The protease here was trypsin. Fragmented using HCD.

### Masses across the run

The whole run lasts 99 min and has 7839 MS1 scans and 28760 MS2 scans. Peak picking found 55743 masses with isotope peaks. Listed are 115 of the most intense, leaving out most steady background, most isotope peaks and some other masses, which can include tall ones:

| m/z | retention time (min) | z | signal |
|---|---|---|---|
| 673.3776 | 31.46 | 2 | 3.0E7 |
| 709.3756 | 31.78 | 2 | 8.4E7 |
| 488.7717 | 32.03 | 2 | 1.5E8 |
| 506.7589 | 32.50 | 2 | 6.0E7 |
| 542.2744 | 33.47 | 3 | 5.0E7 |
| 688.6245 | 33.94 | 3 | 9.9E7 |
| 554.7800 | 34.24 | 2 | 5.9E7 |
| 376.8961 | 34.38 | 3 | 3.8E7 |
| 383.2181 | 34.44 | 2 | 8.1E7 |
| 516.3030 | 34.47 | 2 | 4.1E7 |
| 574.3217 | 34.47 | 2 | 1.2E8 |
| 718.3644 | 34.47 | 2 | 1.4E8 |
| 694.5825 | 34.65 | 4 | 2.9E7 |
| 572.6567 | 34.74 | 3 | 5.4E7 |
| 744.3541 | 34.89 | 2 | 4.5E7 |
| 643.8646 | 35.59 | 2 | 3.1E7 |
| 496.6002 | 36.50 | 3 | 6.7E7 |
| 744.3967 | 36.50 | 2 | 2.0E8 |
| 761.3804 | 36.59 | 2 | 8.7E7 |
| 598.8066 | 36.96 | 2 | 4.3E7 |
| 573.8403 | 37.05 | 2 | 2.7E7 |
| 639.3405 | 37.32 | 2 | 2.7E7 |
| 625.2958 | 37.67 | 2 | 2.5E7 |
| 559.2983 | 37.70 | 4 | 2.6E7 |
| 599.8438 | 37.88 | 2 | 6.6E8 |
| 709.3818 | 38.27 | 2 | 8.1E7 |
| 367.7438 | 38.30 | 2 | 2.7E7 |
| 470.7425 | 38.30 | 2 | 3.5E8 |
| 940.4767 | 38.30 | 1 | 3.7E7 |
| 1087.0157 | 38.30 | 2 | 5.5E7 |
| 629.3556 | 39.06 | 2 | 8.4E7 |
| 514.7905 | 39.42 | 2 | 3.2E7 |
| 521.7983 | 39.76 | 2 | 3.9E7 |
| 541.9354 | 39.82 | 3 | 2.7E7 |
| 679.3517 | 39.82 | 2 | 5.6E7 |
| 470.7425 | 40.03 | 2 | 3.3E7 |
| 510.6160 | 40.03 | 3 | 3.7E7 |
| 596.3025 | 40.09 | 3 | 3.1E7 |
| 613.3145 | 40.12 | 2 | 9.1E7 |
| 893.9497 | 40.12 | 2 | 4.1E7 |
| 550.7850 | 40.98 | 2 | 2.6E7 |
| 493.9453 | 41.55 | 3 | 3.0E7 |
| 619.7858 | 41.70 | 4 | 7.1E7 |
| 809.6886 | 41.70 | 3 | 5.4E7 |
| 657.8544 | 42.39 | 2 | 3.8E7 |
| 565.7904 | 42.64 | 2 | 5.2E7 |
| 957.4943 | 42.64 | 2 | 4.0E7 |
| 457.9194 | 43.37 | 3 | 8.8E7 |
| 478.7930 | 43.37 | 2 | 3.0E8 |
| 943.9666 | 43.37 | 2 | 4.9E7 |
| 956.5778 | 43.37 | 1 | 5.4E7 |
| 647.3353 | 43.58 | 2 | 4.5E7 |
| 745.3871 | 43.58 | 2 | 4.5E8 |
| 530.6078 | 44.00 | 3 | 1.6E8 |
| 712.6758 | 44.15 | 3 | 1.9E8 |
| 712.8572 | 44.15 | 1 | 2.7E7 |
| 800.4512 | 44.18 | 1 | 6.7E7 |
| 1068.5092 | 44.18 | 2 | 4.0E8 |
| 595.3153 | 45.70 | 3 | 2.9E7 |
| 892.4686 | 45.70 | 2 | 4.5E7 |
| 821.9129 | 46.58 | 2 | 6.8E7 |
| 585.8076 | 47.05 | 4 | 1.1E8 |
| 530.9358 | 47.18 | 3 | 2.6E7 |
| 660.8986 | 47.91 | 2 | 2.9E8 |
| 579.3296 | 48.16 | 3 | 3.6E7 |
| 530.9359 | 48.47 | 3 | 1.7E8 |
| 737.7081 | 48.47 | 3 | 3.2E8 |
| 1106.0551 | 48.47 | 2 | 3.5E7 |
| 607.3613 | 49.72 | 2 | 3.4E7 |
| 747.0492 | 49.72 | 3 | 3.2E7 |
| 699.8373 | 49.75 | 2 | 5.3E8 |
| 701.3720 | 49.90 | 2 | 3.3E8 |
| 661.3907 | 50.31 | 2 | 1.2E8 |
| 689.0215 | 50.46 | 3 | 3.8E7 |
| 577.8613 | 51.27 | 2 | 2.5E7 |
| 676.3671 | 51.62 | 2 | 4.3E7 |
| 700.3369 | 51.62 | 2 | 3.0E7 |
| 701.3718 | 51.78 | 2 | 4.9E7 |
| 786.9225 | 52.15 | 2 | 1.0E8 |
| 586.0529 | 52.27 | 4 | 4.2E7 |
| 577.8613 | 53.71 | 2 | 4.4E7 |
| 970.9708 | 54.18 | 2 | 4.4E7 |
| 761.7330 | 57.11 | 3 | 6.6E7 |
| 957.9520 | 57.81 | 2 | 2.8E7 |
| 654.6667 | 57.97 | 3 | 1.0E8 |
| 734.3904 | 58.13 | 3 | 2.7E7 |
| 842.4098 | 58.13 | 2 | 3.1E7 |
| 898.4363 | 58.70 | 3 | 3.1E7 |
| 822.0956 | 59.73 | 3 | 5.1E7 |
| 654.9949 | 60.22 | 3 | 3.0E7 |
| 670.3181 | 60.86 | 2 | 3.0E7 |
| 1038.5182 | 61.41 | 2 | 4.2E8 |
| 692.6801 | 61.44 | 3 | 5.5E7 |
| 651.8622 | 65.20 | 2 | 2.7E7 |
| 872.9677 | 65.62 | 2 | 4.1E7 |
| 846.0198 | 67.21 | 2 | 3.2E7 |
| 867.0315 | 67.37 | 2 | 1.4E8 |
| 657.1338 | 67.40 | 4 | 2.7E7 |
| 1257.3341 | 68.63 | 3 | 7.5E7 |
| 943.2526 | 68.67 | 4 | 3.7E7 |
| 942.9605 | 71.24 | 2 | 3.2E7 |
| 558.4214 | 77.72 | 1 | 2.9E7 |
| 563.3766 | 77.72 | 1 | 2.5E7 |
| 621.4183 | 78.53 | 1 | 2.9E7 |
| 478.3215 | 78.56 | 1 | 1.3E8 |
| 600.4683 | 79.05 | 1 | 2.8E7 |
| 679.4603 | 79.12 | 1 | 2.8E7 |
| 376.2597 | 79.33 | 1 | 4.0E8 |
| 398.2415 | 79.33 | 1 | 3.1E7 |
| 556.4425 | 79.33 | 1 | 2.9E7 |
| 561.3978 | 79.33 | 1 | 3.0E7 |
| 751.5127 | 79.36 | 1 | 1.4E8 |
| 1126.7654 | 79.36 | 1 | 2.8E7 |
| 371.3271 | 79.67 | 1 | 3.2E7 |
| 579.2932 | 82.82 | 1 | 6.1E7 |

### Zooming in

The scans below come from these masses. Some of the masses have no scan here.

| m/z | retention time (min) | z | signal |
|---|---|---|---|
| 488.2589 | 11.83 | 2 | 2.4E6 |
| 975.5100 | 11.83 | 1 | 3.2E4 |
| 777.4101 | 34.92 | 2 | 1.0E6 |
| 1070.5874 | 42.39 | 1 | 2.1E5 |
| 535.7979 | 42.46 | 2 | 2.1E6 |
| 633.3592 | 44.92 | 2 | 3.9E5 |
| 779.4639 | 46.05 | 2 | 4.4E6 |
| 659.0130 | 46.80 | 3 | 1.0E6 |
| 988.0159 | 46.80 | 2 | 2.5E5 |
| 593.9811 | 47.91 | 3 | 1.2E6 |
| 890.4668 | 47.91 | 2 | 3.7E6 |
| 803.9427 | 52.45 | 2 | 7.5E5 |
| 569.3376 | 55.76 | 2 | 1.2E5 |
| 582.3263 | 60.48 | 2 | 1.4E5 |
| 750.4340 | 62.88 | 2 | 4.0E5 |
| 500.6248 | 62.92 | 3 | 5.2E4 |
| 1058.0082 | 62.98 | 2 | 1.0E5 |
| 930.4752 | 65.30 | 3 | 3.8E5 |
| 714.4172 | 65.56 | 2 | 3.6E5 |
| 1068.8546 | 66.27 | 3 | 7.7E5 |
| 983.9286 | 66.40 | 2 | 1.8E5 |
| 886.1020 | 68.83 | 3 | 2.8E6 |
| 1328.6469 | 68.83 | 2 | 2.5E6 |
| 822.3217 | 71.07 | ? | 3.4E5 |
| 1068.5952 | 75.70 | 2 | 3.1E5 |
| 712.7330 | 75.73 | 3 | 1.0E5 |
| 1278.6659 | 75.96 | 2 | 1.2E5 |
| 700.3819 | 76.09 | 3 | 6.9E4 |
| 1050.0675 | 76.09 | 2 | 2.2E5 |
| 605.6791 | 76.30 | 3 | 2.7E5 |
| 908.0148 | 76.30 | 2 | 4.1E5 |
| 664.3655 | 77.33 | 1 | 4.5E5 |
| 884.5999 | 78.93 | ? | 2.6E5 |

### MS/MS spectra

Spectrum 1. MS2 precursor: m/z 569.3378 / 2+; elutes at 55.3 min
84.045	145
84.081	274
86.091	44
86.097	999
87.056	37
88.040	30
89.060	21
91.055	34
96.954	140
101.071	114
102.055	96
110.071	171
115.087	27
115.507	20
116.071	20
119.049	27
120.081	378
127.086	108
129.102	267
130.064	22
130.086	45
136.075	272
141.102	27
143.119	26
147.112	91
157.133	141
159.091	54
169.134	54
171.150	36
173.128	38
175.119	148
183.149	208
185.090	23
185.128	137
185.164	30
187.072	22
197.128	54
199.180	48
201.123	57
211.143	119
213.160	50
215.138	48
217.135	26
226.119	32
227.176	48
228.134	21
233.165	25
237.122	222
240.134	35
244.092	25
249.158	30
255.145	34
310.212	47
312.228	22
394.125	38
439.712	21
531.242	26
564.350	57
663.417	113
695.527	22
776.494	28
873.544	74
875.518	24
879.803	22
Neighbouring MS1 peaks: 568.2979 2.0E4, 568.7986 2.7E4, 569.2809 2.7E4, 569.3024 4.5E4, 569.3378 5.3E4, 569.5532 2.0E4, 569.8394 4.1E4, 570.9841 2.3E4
Best match: TYPIVLYLR
Conf.: 98%
Could also be: n/a
Fragment ions: immonium L/I 86.097, immonium Y 136.075, y1 175.119, a2 237.122, int(PIV) 310.212, y4 564.350, y5 663.417, y6 776.494

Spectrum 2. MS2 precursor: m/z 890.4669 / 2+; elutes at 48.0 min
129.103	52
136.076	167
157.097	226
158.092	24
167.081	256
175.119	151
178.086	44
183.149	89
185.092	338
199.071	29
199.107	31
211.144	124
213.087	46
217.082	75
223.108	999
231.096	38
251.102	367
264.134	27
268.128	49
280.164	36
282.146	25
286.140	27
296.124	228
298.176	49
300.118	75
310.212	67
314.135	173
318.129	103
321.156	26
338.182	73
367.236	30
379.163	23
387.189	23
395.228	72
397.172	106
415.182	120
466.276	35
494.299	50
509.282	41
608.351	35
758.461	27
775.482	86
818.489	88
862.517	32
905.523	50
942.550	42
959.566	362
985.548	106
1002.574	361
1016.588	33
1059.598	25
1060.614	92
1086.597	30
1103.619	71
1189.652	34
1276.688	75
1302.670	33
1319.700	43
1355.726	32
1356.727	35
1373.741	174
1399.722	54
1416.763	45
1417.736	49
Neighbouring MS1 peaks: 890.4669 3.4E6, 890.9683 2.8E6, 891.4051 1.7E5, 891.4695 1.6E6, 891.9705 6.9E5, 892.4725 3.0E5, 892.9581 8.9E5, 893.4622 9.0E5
Best match: SYLPSETPSPLVK(carb)YR
Conf.: 90%
Could also be: n/a
Fragment ions: immonium Y 136.076, int(PS-CO) 157.097, y1-NH3 158.092, int(PS-H2O) 167.081, y1 175.119, int(LP-CO) 183.149, int(PS) 185.092, int(SE-H2O) 199.071, int(TP) 199.107, int(LP) 211.144, int(ET-H2O) 213.087, int(SE) 217.082, a2 223.108, int(ET) 231.096, b2 251.102, int(PSP-H2O) 264.134, int(TPS-H2O) 268.128, int(LPS-H2O) 280.164, int(PSP) 282.146, int(TPS) 286.140, int(PSE-H2O) 296.124, int(LPS) 298.176, int(SET-H2O) 300.118, int(PLV) 310.212, int(PSE) 314.135, int(SET) 318.129, y2-NH3 321.156, y2 338.182, int(PSPL) 395.228, int(PSET) 415.182, int(PSPLV) 494.299, y3 509.282, y4 608.351, y6 818.489, y7 905.523, y8-NH3 985.548, y8 1002.574, y9-NH3 1086.597, y9 1103.619, y11-NH3 1302.670, y11 1319.700, y12-NH3 1399.722

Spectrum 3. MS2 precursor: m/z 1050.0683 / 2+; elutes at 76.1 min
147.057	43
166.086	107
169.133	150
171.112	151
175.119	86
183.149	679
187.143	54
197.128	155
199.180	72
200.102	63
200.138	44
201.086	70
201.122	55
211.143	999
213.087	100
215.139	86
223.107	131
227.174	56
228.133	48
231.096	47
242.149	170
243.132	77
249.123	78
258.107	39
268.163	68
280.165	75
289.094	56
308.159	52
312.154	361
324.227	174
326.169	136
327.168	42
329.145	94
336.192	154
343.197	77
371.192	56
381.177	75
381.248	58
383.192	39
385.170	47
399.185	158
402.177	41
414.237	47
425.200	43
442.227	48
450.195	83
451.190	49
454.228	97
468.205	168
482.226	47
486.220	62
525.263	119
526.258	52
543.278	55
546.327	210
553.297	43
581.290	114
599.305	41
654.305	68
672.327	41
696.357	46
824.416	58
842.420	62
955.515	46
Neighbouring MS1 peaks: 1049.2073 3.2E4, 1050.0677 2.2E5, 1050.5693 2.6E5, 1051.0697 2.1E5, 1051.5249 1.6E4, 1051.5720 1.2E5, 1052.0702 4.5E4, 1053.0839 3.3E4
Best match: ETLQAEIGLPVDSSIPLIGF
Conf.: 90%
Could also be: n/a
Fragment ions: y1 166.086, b2-H2O 213.087, y2 223.107, b2 231.096, int(GLP) 268.163, int(PVD) 312.154, int(IPL) 324.227, b3-H2O 326.169, int(QAE) 329.145, y3 336.192, int(TLQ) 343.197, int(AEIG) 371.192, int(IGLP) 381.248, int(PVDS) 399.185, int(TLQA) 414.237, int(LQAE) 442.227, b4-H2O 454.228, int(PVDSS) 486.220, b5-H2O 525.263, b5-NH3 526.258, b5 543.278, y5 546.327, int(PVDSSI) 599.305, b6-H2O 654.305, b6 672.327, b8-H2O 824.416, b8 842.420, b9 955.515

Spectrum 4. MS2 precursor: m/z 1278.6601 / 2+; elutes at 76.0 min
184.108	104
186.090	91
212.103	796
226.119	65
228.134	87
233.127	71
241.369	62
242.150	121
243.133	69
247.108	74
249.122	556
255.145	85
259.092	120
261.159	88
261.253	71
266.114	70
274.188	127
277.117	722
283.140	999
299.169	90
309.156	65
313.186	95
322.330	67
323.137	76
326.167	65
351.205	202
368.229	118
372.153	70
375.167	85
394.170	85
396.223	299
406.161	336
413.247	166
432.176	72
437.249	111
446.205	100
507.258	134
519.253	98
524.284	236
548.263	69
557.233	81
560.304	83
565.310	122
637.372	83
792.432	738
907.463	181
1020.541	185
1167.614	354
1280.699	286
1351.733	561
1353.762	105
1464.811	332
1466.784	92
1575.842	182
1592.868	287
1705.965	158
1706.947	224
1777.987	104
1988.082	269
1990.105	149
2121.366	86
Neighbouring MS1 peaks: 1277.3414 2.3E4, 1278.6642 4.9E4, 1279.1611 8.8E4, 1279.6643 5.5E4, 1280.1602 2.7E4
Best match: FEEYPNALQIALFLDNLQYVR
Conf.: 99%
Could also be: n/a
Fragment ions: int(PN-CO) 184.108, int(PN) 212.103, int(NL) 228.134, int(LQ) 242.150, a2 249.122, int(EE) 259.092, int(LF) 261.159, y2 274.188, b2 277.117, int(PNA) 283.140, int(NAL) 299.169, int(ALQ) 313.186, int(YPN) 375.167, int(PNAL) 396.223, b3 406.161, y3 437.249, int(YPNA) 446.205, int(NLQY) 519.253, int(PNALQ) 524.284, y4 565.310, y6 792.432, y7 907.463, y8 1020.541, y9 1167.614, y10 1280.699, y11 1351.733, y12 1464.811, y13-NH3 1575.842, y13 1592.868, y14 1705.965, y17 1988.082

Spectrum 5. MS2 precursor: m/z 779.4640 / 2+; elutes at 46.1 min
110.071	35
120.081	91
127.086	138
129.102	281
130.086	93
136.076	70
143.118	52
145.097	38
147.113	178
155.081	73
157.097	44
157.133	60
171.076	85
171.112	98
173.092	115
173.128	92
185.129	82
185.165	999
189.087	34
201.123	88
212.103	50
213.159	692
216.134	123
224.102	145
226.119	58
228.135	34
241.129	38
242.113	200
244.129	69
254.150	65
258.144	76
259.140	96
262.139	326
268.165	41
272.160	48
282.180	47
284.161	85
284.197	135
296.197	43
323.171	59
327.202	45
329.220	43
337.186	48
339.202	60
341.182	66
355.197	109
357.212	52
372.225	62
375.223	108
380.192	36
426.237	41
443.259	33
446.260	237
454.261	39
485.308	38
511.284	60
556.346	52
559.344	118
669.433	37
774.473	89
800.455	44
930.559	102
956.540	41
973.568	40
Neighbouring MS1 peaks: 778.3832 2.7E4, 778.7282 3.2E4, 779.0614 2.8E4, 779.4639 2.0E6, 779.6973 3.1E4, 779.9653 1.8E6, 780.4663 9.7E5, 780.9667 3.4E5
Best match: IVATSLGVSK(carb)IAIDK
Conf.: 55%
Could also be: (carb)-IVATSLGVSKIAIDK (confidence 5%)
Positional isomers that this scan does not fully resolve.
Fragment ions (first sequence): y1-H2O 129.102, y1-NH3 130.086, int(VA-CO) 143.118, int(AT-CO) 145.097, y1 147.113, int(AT-H2O) 155.081, int(GV) 157.097, int(IA-CO) 157.133, int(TS-H2O) 171.076, int(VA) 171.112, int(AT) 173.092, int(SL-CO) 173.128, int(IA) 185.129, a2 185.165, int(TS) 189.087, int(SL) 201.123, b2 213.159, int(SK(carb)-H2O) 241.129, y2-H2O 244.129, int(VAT-H2O) 254.150, int(SLG) 258.144, int(SK(carb)) 259.140, y2 262.139, int(VAT) 272.160, b3 284.197, y3-H2O 357.212, int(SK(carb)I) 372.225, y3 375.223, int(SK(carb)IA) 443.259, y4 446.260, b5-H2O 454.261, y5 559.344, y7-NH3 800.455, y9-NH3 956.540, y9 973.568

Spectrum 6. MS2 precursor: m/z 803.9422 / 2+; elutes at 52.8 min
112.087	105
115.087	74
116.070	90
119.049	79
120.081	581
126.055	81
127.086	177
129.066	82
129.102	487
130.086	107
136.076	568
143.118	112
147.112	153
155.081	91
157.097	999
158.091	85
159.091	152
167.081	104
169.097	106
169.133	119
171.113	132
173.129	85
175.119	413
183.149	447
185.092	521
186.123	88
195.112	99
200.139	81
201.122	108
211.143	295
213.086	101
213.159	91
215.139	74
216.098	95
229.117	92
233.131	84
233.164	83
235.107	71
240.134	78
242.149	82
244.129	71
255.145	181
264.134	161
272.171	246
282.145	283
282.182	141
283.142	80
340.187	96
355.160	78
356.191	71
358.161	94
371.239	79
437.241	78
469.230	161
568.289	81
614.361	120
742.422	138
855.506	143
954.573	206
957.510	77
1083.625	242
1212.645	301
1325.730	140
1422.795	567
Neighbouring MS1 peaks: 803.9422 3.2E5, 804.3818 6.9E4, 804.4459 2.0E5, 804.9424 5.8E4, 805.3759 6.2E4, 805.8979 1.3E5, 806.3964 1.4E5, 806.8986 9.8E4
Best match: not identified

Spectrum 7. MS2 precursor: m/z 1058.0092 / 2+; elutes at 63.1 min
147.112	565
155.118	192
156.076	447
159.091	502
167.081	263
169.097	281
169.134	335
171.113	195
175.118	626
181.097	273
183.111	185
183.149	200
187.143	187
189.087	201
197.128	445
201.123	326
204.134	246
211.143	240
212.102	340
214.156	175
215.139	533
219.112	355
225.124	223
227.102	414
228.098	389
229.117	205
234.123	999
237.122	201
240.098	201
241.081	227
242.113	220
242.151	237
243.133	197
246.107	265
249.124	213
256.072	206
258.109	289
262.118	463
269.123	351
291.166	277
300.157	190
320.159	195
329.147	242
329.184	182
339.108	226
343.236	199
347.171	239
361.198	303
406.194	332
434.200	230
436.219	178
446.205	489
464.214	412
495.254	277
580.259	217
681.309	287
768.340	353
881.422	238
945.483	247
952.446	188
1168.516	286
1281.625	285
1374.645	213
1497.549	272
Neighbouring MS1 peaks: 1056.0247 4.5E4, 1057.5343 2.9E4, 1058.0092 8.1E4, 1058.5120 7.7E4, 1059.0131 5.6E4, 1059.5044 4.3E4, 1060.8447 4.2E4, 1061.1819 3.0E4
Best match: SGTFAIEQLSEALSTSSDSGK
Conf.: 99%
Could also be: n/a
Fragment ions: y1 147.112, y2 204.134, b3-H2O 228.098, b3 246.107, y3 291.166, int(TFA) 320.159, int(QLS) 329.184, y4 406.194, a5 436.219, b5-H2O 446.205, b5 464.214, y6 580.259, y7 681.309, y8 768.340, y9 881.422, y10 952.446, y12 1168.516, y13 1281.625

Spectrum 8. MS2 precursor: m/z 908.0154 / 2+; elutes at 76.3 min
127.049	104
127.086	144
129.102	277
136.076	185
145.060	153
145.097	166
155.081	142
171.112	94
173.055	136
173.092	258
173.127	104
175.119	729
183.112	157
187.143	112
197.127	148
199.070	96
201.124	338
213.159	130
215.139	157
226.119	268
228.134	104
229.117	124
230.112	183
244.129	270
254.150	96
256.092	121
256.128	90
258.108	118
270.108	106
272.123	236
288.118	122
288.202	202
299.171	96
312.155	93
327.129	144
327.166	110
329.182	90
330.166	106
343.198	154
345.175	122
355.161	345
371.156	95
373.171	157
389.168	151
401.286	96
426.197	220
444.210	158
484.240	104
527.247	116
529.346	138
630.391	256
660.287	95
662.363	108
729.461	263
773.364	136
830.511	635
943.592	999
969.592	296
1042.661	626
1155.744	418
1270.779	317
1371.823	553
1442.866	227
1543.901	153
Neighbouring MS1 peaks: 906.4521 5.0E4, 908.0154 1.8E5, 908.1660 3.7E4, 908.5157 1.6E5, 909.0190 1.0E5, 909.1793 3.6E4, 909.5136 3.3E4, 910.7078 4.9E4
Best match: (fo)-SGVTATDLVLTVTQILR
Conf.: 80%
Could also be: n/a
Fragment ions: a2 145.060, int(TA-CO) 145.097, int(TA-H2O) 155.081, b2 173.055, int(TA) 173.092, int(VT-CO) 173.127, y1 175.119, int(VT-H2O) 183.112, int(LT-CO) 187.143, int(LT-H2O) 197.127, int(VT) 201.124, int(LV) 213.159, int(LT) 215.139, int(DL) 229.117, int(TQ) 230.112, a3 244.129, int(ATD-H2O) 270.108, b3 272.123, int(ATD) 288.118, y2 288.202, int(TDL-H2O) 312.155, int(VTQ) 329.182, int(TDL) 330.166, int(TQI) 343.198, a4 345.175, b4-H2O 355.161, b4 373.171, int(TATD) 389.168, y3 401.286, b5-H2O 426.197, b5 444.210, b6-H2O 527.247, y4 529.346, y5 630.391, b7 660.287, y6 729.461, b8 773.364, y7 830.511, y8 943.592, y9 1042.661, y10 1155.744, y11 1270.779, y12 1371.823, y13 1442.866, y14 1543.901

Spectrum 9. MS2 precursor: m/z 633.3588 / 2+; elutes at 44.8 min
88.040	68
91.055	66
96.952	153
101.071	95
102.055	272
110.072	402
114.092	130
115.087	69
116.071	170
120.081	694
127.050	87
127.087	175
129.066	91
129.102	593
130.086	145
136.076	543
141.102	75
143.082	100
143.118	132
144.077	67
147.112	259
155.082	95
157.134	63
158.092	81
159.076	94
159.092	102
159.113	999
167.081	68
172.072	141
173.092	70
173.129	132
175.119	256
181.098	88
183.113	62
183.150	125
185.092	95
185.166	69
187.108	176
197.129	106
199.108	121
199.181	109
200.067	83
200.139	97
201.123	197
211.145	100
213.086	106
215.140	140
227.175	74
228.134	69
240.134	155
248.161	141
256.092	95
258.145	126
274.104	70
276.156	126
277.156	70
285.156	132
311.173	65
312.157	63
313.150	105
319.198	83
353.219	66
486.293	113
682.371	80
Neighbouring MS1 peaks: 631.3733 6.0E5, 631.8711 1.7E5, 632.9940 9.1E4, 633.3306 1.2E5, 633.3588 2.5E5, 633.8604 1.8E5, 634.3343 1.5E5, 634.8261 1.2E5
Best match: SVGNLIYTVATK
Conf.: 90%
Could also be: n/a
Fragment ions: y1-H2O 129.102, y1-NH3 130.086, immonium Y 136.076, y1 147.112, a2 159.113, b2 187.108, y2 248.161, int(GNL) 285.156, y3 319.198, y6 682.371

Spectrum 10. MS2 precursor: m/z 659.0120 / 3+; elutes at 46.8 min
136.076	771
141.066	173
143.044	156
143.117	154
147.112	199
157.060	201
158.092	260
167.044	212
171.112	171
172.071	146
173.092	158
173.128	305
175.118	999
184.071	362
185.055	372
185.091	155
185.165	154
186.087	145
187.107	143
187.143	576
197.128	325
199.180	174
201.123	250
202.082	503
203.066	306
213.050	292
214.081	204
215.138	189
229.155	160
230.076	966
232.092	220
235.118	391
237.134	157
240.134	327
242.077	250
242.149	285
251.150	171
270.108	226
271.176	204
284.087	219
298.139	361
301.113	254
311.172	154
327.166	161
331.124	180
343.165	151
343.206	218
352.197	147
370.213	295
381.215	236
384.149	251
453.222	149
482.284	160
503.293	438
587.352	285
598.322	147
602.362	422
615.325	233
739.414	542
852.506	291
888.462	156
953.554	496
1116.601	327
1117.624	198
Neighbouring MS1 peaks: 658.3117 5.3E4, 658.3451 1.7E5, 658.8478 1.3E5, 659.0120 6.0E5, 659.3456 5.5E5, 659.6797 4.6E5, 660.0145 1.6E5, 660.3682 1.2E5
Best match: NDATLSGSLYTLHVSQIR
Conf.: 99%
Could also be: n/a
Fragment ions: immonium Y 136.076, y1-NH3 158.092, int(AT) 173.092, int(LS-CO) 173.128, y1 175.118, int(VS) 187.107, int(TL-CO) 187.143, int(TL-H2O) 197.128, int(LS) 201.123, a2 202.082, b2-NH3 213.050, int(SGS-H2O) 214.081, int(TL) 215.138, b2 230.076, int(SGS) 232.092, int(HV) 237.134, int(QI) 242.149, int(LH) 251.150, y2-NH3 271.176, b3-NH3 284.087, b3 301.113, int(TLH) 352.197, y6 2+ 370.213, b4-H2O 384.149, y4 503.293, y5 602.362, y6 739.414, y7 852.506, y8 953.554, y9 1116.601

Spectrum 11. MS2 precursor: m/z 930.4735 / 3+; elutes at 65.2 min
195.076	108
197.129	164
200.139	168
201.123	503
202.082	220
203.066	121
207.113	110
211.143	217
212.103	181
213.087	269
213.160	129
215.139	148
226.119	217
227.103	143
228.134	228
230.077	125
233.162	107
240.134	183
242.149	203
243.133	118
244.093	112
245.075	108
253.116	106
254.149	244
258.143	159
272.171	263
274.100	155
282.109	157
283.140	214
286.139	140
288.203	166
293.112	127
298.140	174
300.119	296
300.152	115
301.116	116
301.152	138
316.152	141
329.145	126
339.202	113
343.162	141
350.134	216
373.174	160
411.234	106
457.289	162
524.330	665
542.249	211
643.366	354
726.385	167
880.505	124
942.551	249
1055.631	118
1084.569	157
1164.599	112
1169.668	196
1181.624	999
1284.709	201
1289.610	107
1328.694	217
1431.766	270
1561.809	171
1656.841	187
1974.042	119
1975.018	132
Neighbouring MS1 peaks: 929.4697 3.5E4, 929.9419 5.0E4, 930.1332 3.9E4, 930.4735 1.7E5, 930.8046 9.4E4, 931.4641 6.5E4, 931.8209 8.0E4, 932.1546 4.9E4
Best match: ISDENSAVPDSLEFDNLSLVWGKPR at M+1
Conf.: 85%
Could also be: n/a
Fragment ions: b2 201.123, int(SAV-H2O) 240.134, int(SAV) 258.143, y2 272.171, int(PDS-H2O) 282.109, b3-H2O 298.140, int(PDS) 300.119, b3 316.152, int(DNL) 343.162, y4 457.289, int(PDSLE) 542.249, y5 643.366, y8 942.551, y9 1055.631, y10 1169.668, y11 1284.709, y12 1431.766
Likely co-fragmented peptide: VTDGIYEGIAIGGDVFPGSTLSDHVLR, charge 3, m/z 930.14; its peaks: y2 288.203, b4 373.174, y4 524.330, y6 726.385, y10 1084.569, y11 1181.624, y12 1328.694, y16 1656.841

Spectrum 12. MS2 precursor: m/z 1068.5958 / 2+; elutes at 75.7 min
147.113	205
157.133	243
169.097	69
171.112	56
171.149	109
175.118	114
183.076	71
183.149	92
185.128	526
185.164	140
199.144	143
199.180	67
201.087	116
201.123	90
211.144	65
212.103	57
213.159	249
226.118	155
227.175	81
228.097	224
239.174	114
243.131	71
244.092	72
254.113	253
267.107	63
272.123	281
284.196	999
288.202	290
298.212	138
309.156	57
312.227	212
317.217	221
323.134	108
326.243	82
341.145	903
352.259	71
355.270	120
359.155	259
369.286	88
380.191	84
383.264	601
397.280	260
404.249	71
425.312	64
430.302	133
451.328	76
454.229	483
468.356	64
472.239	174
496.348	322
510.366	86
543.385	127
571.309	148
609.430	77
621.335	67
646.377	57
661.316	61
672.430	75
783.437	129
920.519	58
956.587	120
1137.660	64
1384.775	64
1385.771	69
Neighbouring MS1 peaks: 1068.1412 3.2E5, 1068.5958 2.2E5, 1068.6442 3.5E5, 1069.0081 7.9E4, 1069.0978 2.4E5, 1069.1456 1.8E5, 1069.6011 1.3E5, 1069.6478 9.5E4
Best match: (ac)-ASASLVESLVLQLHEISAVK
Conf.: 99%
Could also be: n/a
Fragment ions: y1 147.113, b2-H2O 183.076, b2 201.087, b3-H2O 254.113, b3 272.123, y3 317.217, int(LVL) 326.243, b4-H2O 341.145, b4 359.155, int(LHE) 380.191, y4 404.249, b5-H2O 454.229, b5 472.239, b6 571.309, y6 646.377, y7 783.437, y10 1137.660

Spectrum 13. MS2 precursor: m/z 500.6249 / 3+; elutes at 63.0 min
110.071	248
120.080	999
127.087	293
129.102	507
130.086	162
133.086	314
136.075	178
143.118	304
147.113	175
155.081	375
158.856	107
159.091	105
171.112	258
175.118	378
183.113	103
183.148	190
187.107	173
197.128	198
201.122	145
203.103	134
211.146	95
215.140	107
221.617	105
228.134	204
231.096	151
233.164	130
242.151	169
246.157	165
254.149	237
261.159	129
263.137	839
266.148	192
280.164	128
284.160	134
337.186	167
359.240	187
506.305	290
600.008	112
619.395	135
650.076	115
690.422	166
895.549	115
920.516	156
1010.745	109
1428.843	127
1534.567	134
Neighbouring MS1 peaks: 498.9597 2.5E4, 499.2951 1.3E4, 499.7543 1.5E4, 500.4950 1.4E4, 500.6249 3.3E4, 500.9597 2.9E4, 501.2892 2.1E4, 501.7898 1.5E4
Best match: VAGVPGVTEALFLAR
Conf.: 99%
Could also be: n/a
Fragment ions: immonium F 120.080, a2 143.118, b2 171.112, y1 175.118, b3 228.134, y2 246.157, int(GVP) 254.149, y3 359.240, y4 506.305, y5 619.395, y6 690.422, y8 920.516

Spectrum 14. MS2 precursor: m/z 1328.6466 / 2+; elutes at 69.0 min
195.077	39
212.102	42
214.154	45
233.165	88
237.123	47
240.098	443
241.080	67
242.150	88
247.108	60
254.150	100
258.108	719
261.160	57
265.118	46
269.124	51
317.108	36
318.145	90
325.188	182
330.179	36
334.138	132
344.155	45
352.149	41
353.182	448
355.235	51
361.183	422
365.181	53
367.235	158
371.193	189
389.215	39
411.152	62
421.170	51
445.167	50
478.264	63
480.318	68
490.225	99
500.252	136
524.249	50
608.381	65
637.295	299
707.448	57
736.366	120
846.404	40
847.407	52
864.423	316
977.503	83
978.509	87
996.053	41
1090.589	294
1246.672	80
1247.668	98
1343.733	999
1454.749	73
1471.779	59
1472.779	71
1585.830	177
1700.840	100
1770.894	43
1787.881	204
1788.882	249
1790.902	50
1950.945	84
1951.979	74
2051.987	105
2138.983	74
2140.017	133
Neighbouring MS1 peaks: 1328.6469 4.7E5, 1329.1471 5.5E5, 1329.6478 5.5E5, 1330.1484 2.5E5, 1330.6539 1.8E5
Best match: EQIFSTYSDNQPGVLIQVFEGER
Conf.: 99%
Could also be: n/a
Fragment ions: int(QI-CO) 214.154, int(IF-CO) 233.165, int(TY-CO) 237.123, b2-H2O 240.098, b2-NH3 241.080, int(QI) 242.150, int(TY-H2O) 247.108, int(PGV) 254.150, b2 258.108, int(IF) 261.160, int(TY) 265.118, int(SDN) 317.108, int(FEG) 334.138, y3-NH3 344.155, int(STY) 352.149, b3-H2O 353.182, int(LIQ) 355.235, y3 361.183, int(PGVL) 367.235, b3 371.193, int(QIF) 389.215, int(SDNQ) 445.167, int(PGVLI) 480.318, y4 490.225, b4-H2O 500.252, y5 637.295, y6 736.366, y7-H2O 846.404, y7-NH3 847.407, y7 864.423, y8 977.503, y8 13C 978.509, y9 1090.589, y11 1246.672, y11 13C 1247.668, y12 1343.733, y13-NH3 1454.749, y13 1471.779, y13 13C 1472.779, y14 1585.830, y15 1700.840, y16-NH3 1770.894, y16 1787.881, y16 13C 1788.882, y17 1950.945, y18 2051.987

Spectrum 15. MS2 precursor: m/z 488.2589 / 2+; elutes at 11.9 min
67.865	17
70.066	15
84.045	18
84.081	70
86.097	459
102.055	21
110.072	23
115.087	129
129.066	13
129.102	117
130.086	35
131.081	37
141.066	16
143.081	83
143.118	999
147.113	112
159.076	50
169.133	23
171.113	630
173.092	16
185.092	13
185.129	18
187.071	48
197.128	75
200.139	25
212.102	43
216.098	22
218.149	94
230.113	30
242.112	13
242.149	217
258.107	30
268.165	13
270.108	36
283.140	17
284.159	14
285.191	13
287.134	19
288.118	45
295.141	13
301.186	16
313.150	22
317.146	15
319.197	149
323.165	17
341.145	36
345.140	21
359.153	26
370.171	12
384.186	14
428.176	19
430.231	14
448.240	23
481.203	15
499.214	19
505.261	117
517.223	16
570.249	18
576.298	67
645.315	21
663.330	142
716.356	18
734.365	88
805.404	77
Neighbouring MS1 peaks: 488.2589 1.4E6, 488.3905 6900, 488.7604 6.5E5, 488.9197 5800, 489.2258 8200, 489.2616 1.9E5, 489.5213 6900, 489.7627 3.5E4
Best match: GLAASAGETAK
Conf.: 99%
Could also be: n/a
Fragment ions: immonium E-H2O 84.045, immonium K-NH3 84.081, immonium L/I 86.097, immonium E 102.055, int(AA-CO) 115.087, int(AG) 129.066, y1-H2O 129.102, y1-NH3 130.086, int(AS-CO) 131.081, int(AS-H2O) 141.066, int(AA) 143.081, a2 143.118, y1 147.113, int(AS) 159.076, b2 171.113, int(TA) 173.092, int(LA) 185.129, int(GE) 187.071, y2-H2O 200.139, int(AAS-H2O) 212.102, int(SAG) 216.098, y2 218.149, int(AAS) 230.113, b3 242.149, int(AGE) 258.107, int(GET-H2O) 270.108, int(ASAG) 287.134, int(GET) 288.118, y3-H2O 301.186, y3 319.197, y7-H2O 2+ 323.165, int(SAGE) 345.140, int(AGET) 359.153, y4-H2O 430.231, y4 448.240, y5 505.261, y6 576.298, y7-H2O 645.315, y7 663.330, y8-H2O 716.356, y8 734.365, y9 805.404

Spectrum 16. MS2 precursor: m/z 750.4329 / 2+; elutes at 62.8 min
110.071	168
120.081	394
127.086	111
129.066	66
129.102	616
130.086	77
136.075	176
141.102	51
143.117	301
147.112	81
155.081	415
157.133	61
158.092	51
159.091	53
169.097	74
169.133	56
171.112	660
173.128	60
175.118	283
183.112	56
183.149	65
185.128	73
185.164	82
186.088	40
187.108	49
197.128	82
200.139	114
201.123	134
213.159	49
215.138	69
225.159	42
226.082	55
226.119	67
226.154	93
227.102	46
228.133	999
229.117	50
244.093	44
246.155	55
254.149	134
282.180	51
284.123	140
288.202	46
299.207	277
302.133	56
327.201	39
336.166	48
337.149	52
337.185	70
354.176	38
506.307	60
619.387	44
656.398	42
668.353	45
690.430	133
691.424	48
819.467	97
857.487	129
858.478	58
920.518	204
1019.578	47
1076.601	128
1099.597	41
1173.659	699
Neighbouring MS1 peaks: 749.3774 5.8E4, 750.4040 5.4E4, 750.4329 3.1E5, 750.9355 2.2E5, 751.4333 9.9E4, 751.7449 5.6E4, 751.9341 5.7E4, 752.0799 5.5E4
The same neutral mass as scan 13, in a different charge state and at about the same time. Recurring here: scan 13's b2, b3, y1, y2, y4, y5, y6 and y8.
Best match: VAGVPGVTEALFLAR
Conf.: 99%
Could also be: n/a
Fragment ions: immonium F 120.081, int(PG-CO) 127.086, int(AG) 129.066, a2 143.117, int(PG) 155.081, int(AL-CO) 157.133, y1-NH3 158.092, int(VP-CO) 169.133, b2 171.112, int(VT-CO) 173.128, y1 175.118, int(VT-H2O) 183.112, int(AL) 185.128, int(VP) 197.128, a3 200.139, int(VT) 201.123, b3 228.133, y2 246.155, int(GVP) 254.149, int(TEA-H2O) 284.123, a4 299.207, int(TEA) 302.133, b4 327.201, y4 506.307, y5 619.387, y6 690.430, y7 819.467, y8 920.518, y9 1019.578, y10 1076.601, y11 1173.659

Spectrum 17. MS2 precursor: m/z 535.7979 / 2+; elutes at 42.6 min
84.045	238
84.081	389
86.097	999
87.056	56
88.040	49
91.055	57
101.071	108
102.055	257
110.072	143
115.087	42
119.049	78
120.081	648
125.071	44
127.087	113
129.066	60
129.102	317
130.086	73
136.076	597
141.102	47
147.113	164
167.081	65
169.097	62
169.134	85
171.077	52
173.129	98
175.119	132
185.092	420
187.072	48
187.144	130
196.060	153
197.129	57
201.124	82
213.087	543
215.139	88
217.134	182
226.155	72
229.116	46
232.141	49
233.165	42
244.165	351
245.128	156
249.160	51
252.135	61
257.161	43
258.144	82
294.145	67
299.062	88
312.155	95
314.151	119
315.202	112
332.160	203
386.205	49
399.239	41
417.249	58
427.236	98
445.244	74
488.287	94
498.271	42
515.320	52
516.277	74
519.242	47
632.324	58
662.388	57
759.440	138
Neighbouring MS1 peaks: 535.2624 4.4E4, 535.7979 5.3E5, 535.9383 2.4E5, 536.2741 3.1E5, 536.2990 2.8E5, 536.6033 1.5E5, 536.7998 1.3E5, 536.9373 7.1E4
Best match: DPVPFSLAPK
Conf.: 99%
Could also be: n/a
Fragment ions: immonium K-NH3 84.081, immonium L/I 86.097, a1 88.040, immonium F 120.081, y1-H2O 129.102, y1-NH3 130.086, int(AP-CO) 141.102, y1 147.113, int(AP) 169.097, int(PV-CO) 169.134, int(SL-CO) 173.129, a2 185.092, int(PV) 197.129, int(SL) 201.124, b2 213.087, int(PF-CO) 217.134, y2-H2O 226.155, y2 244.165, int(PF) 245.128, y5-H2O 2+ 249.160, b3-H2O 294.145, b3 312.155, int(PFS-H2O) 314.151, y3 315.202, int(PFS) 332.160, int(PFSL) 445.244, y5 515.320, y6 662.388, y7 759.440

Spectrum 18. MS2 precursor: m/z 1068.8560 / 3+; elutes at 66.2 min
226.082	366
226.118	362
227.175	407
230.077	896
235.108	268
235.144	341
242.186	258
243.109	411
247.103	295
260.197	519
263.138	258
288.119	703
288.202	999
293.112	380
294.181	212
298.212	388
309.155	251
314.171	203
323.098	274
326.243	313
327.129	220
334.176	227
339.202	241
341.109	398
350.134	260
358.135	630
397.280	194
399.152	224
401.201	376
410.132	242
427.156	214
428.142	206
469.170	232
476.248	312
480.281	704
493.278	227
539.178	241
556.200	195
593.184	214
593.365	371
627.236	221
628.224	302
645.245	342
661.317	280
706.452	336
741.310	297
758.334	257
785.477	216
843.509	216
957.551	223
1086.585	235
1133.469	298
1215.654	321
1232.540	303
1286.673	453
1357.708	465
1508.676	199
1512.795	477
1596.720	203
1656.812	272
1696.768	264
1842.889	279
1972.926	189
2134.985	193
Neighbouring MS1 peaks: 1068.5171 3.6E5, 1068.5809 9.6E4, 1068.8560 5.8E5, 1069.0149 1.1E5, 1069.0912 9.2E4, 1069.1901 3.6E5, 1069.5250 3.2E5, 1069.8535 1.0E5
Best match: DNQSEALIVVYEGEGNQAAEENHLLGYLK at M+1
Conf.: 99%
Could also be: n/a
Fragment ions: int(LI) 227.175, b2 230.077, int(VY-CO) 235.144, y2-H2O 242.186, int(NQ) 243.109, y2 260.197, int(VY) 263.138, int(SEA) 288.119, int(YE) 293.112, int(ALI) 298.212, int(EAL) 314.171, int(LIV) 326.243, int(LGY) 334.176, b3-NH3 341.109, int(YEG) 350.134, b3 358.135, int(ALIV) 397.280, int(SEAL) 401.201, b4-H2O 427.156, b4-NH3 428.142, y4 480.281, b5-H2O 556.200, y5 593.365, b6-H2O 627.236, b6-NH3 628.224, b6 645.245, y6 706.452, b7-NH3 741.310, b7 758.334, y7 843.509, y8 957.551, y9 1086.585, y11 1286.673, y12 1357.708, y15 1656.812, y17 1842.889, y19 2134.985

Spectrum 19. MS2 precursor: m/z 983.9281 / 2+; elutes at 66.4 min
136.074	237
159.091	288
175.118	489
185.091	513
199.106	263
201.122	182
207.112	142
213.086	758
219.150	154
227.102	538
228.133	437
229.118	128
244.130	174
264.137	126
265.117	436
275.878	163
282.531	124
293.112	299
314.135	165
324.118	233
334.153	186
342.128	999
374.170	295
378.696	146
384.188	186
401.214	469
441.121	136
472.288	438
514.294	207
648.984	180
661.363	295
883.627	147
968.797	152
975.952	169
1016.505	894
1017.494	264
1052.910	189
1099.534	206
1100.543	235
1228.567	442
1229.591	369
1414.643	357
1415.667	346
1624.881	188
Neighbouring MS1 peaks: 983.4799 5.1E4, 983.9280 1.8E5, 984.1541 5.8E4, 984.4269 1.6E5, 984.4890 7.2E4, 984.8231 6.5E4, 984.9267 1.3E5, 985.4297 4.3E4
Best match: DPEFWEM(ox)PEEFLPER
Conf.: 99%
Could also be: n/a
Fragment ions: immonium W 159.091, y1 175.118, a2 185.091, int(PE-CO) 199.106, b2 213.086, int(PE) 227.102, a3 314.135, b3-H2O 324.118, int(FW) 334.153, b3 342.128, int(PEF) 374.170, y3-NH3 384.188, y3 401.214, y4 514.294, y5 661.363, y8 1016.505, y9-CH4SO 1099.534, y9-CH4SO 13C 1100.543

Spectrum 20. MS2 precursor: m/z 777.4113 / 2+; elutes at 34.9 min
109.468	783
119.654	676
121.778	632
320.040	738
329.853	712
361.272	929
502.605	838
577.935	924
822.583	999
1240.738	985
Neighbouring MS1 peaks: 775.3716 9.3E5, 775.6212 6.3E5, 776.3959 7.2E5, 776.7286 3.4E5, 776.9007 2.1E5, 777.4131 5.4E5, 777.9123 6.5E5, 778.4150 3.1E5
Best match: (pyro)-QSDAVARSPRQTVR
Conf.: 40%
Could also be: n/a
Fragment ions: y11 1240.738

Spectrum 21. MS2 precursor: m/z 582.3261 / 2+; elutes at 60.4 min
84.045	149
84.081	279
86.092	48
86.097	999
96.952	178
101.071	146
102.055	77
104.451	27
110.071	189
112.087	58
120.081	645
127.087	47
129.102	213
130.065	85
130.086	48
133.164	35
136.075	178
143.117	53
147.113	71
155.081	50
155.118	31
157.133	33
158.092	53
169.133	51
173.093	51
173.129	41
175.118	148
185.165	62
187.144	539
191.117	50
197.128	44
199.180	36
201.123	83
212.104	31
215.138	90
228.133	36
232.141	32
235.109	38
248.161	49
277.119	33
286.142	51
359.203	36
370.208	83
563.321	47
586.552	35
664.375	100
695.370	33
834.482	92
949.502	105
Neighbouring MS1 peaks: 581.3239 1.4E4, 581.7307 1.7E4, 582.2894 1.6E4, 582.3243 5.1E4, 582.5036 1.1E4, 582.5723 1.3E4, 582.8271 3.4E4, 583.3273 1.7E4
Best match: TLDGLTAFLGR
Conf.: 99%
Could also be: n/a
Fragment ions: immonium L/I 86.097, immonium R-NH3 112.087, immonium F 120.081, int(TA-H2O) 155.081, y1-NH3 158.092, int(TA) 173.093, y1 175.118, a2 187.144, b2-H2O 197.128, b2 215.138, y2 232.141, y5 563.321, y6 664.375, y8 834.482, y9 949.502

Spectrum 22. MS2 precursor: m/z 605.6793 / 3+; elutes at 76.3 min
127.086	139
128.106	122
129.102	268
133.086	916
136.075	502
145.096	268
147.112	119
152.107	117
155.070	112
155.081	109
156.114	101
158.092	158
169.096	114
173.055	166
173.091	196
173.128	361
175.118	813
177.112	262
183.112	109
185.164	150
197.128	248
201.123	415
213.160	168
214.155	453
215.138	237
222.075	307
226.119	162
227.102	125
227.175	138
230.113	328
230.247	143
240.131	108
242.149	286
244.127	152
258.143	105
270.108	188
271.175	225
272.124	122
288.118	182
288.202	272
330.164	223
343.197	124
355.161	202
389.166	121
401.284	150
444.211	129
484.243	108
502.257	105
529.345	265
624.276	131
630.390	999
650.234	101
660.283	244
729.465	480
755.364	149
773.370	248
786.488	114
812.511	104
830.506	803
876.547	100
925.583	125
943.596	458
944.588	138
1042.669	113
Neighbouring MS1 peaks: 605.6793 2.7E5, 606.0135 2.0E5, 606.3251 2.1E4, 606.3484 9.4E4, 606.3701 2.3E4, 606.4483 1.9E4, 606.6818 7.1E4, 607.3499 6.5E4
Best match: (fo)-SGVTATDLVLTVTQILR
Conf.: 80%
Could also be: n/a
Fragment ions: int(TA-CO) 145.096, int(TA-H2O) 155.081, y1-NH3 158.092, b2 173.055, int(TA) 173.091, int(VT-CO) 173.128, y1 175.118, int(VT-H2O) 183.112, int(LV-CO) 185.164, int(LT-H2O) 197.128, int(VT) 201.123, int(LV) 213.160, int(QI-CO) 214.155, int(LT) 215.138, int(IL) 227.175, int(TQ) 230.113, int(QI) 242.149, a3 244.127, int(GVT) 258.143, int(ATD-H2O) 270.108, y2-NH3 271.175, b3 272.124, int(ATD) 288.118, y2 288.202, int(TDL) 330.164, int(TQI) 343.197, b4-H2O 355.161, int(TATD) 389.166, y3 401.284, b5 444.211, y4 529.345, y5 630.390, b7 660.283, y6 729.465, b8-H2O 755.364, b8 773.370, y7-H2O 812.511, y7 830.506, y8-H2O 925.583, y8 943.596, y9 1042.669

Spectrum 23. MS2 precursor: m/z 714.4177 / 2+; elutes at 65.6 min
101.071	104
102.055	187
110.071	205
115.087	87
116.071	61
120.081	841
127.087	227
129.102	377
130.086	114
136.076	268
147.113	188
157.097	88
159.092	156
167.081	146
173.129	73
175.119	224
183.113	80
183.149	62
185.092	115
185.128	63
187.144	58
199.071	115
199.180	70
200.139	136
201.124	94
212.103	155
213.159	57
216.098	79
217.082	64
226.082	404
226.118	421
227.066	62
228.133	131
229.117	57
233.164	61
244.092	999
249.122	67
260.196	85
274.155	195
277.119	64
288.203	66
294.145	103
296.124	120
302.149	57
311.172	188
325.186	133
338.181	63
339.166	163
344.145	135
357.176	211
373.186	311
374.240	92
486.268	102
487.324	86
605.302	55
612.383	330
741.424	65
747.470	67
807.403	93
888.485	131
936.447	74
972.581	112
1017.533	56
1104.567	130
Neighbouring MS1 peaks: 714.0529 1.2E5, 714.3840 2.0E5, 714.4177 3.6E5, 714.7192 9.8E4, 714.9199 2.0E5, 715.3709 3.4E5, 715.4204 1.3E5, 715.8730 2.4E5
Best match: ENIVPQFILNLK
Conf.: 99%
Could also be: n/a
Fragment ions: immonium Q 101.071, a1 102.055, immonium F 120.081, y1-H2O 129.102, y1-NH3 130.086, y1 147.113, a2 216.098, b2-H2O 226.082, b2-NH3 227.066, b2 244.092, y2 260.196, int(VPQ) 325.186, b3-H2O 339.166, b3 357.176, int(PQF) 373.186, y3 374.240, int(PQFI) 486.268, y4 487.324, y6 747.470, y8 972.581

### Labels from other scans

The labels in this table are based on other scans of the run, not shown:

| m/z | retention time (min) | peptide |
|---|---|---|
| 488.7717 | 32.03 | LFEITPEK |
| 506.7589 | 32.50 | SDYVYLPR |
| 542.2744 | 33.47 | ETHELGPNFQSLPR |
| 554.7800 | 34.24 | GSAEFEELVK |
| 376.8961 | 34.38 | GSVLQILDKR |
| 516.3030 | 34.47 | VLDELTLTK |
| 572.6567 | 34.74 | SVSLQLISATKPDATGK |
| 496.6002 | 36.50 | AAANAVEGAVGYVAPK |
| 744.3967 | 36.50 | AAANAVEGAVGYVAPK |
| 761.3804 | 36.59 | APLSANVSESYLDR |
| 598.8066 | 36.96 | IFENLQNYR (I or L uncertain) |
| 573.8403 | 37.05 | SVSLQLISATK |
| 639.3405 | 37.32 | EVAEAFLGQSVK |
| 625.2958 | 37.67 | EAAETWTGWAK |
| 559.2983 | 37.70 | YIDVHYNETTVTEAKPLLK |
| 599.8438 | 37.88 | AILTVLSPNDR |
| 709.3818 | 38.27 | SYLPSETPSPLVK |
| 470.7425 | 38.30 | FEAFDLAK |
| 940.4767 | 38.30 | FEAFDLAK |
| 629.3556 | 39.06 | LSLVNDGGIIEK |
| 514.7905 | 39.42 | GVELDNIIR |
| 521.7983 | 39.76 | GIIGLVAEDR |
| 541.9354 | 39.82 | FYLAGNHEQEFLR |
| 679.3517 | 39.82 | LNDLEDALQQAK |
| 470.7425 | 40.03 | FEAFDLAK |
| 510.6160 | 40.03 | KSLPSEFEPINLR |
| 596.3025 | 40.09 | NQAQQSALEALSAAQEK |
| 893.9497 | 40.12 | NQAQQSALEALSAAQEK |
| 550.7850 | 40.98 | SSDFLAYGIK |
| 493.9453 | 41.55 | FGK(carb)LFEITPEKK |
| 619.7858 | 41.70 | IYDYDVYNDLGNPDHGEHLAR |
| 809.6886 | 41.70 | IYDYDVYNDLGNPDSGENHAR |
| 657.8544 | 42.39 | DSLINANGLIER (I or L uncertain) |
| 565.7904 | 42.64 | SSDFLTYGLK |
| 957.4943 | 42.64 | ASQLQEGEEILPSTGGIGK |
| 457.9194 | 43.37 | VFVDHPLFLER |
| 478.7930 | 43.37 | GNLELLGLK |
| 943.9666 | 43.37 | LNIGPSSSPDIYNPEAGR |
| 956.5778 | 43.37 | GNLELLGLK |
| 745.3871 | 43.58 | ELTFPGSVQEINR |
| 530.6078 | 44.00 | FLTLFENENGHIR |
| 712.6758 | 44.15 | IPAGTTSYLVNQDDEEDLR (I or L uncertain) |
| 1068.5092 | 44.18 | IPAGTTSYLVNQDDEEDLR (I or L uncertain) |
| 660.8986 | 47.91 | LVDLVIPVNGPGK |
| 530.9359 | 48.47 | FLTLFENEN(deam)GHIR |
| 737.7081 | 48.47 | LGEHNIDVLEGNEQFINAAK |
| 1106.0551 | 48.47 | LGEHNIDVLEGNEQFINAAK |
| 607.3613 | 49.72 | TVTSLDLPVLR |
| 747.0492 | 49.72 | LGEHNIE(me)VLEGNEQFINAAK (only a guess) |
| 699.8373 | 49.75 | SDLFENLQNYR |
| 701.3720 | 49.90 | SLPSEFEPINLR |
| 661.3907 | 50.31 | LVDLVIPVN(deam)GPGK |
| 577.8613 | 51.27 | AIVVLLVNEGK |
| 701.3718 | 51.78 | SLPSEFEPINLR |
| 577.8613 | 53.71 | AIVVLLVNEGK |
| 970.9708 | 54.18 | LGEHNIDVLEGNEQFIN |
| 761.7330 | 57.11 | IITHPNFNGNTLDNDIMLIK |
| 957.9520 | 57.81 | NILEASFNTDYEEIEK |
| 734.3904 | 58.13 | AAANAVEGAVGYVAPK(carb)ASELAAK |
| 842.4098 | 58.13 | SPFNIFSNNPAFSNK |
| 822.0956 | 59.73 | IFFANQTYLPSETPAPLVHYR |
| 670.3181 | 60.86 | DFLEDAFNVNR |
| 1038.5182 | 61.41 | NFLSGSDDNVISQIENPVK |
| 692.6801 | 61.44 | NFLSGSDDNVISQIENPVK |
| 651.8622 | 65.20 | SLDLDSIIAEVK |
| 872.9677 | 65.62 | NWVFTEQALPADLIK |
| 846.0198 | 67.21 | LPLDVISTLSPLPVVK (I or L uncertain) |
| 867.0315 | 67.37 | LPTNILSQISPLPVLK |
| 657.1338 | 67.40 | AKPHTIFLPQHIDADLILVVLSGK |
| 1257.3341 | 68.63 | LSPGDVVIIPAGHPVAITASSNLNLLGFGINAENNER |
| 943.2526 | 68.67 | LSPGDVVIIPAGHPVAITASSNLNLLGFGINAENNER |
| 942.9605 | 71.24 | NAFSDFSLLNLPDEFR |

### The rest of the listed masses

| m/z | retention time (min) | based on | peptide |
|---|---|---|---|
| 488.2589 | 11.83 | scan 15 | GLAASAGETAK |
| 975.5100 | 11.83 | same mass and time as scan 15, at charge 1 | GLAASAGETAK |
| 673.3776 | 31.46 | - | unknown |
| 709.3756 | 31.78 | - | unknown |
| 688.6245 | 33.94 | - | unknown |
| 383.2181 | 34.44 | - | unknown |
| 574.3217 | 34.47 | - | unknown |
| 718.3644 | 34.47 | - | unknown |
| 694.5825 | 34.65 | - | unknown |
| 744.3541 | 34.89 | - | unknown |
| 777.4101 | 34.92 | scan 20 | (pyro)-QSDAVARSPRQTVR (only a guess) |
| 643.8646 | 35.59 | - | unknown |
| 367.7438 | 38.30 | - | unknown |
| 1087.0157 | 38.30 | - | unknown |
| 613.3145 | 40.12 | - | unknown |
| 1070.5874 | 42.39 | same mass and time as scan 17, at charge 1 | DPVPFSLAPK |
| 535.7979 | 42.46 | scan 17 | DPVPFSLAPK |
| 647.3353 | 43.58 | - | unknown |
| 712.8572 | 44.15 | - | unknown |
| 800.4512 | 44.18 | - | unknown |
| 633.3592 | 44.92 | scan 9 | SVGNLIYTVATK |
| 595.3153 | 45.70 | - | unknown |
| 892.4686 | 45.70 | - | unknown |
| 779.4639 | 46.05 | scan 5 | IVATSLGVSK(carb)IAIDK (uncertain) |
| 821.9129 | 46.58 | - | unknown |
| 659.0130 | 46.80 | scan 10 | NDATLSGSLYTLHVSQIR |
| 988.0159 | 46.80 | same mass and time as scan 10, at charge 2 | NDATLSGSLYTLHVSQIR |
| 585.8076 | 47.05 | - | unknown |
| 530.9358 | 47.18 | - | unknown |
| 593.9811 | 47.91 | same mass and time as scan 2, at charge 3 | SYLPSETPSPLVK(carb)YR |
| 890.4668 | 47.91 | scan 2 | SYLPSETPSPLVK(carb)YR |
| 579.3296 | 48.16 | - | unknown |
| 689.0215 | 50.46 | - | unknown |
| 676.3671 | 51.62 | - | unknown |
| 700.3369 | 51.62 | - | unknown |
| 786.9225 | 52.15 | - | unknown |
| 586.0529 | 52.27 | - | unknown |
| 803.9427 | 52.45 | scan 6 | unknown |
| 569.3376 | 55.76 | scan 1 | TYPIVLYLR |
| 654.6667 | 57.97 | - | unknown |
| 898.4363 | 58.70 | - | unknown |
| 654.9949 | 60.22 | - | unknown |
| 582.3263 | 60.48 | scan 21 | TLDGLTAFLGR |
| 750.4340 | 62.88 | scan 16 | VAGVPGVTEALFLAR |
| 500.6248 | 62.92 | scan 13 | VAGVPGVTEALFLAR |
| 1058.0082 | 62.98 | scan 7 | SGTFAIEQLSEALSTSSDSGK |
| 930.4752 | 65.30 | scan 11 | ISDENSAVPDSLEFDNLSLVWGKPR at M+1 |
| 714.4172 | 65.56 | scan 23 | ENIVPQFILNLK |
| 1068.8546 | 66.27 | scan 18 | DNQSEALIVVYEGEGNQAAEENHLLGYLK at M+1 |
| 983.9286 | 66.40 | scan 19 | DPEFWEM(ox)PEEFLPER |
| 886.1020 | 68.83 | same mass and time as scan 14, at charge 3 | EQIFSTYSDNQPGVLIQVFEGER |
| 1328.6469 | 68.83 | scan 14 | EQIFSTYSDNQPGVLIQVFEGER |
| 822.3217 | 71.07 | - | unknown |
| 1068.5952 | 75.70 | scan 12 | (ac)-ASASLVESLVLQLHEISAVK |
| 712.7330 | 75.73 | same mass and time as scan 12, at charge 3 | (ac)-ASASLVESLVLQLHEISAVK |
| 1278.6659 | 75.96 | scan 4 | FEEYPNALQIALFLDNLQYVR |
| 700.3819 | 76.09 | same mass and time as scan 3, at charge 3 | ETLQAEIGLPVDSSIPLIGF |
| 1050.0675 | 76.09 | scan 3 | ETLQAEIGLPVDSSIPLIGF |
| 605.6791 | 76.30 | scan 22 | (fo)-SGVTATDLVLTVTQILR (uncertain) |
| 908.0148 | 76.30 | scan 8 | (fo)-SGVTATDLVLTVTQILR (uncertain) |
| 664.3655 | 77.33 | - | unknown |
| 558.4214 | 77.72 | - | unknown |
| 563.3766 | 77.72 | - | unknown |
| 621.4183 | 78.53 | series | likely a PEG-type polymer or detergent, one of a series 44.026 Da apart in neutral mass |
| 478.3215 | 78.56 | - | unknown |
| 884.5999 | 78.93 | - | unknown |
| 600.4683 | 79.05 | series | likely a PEG-type polymer or detergent, one of a series 44.026 Da apart in neutral mass |
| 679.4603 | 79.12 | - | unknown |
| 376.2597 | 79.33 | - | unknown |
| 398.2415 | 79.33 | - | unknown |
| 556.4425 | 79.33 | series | likely a PEG-type polymer or detergent, one of a series 44.026 Da apart in neutral mass |
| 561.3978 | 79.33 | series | likely a PEG-type polymer or detergent, one of a series 44.026 Da apart in neutral mass |
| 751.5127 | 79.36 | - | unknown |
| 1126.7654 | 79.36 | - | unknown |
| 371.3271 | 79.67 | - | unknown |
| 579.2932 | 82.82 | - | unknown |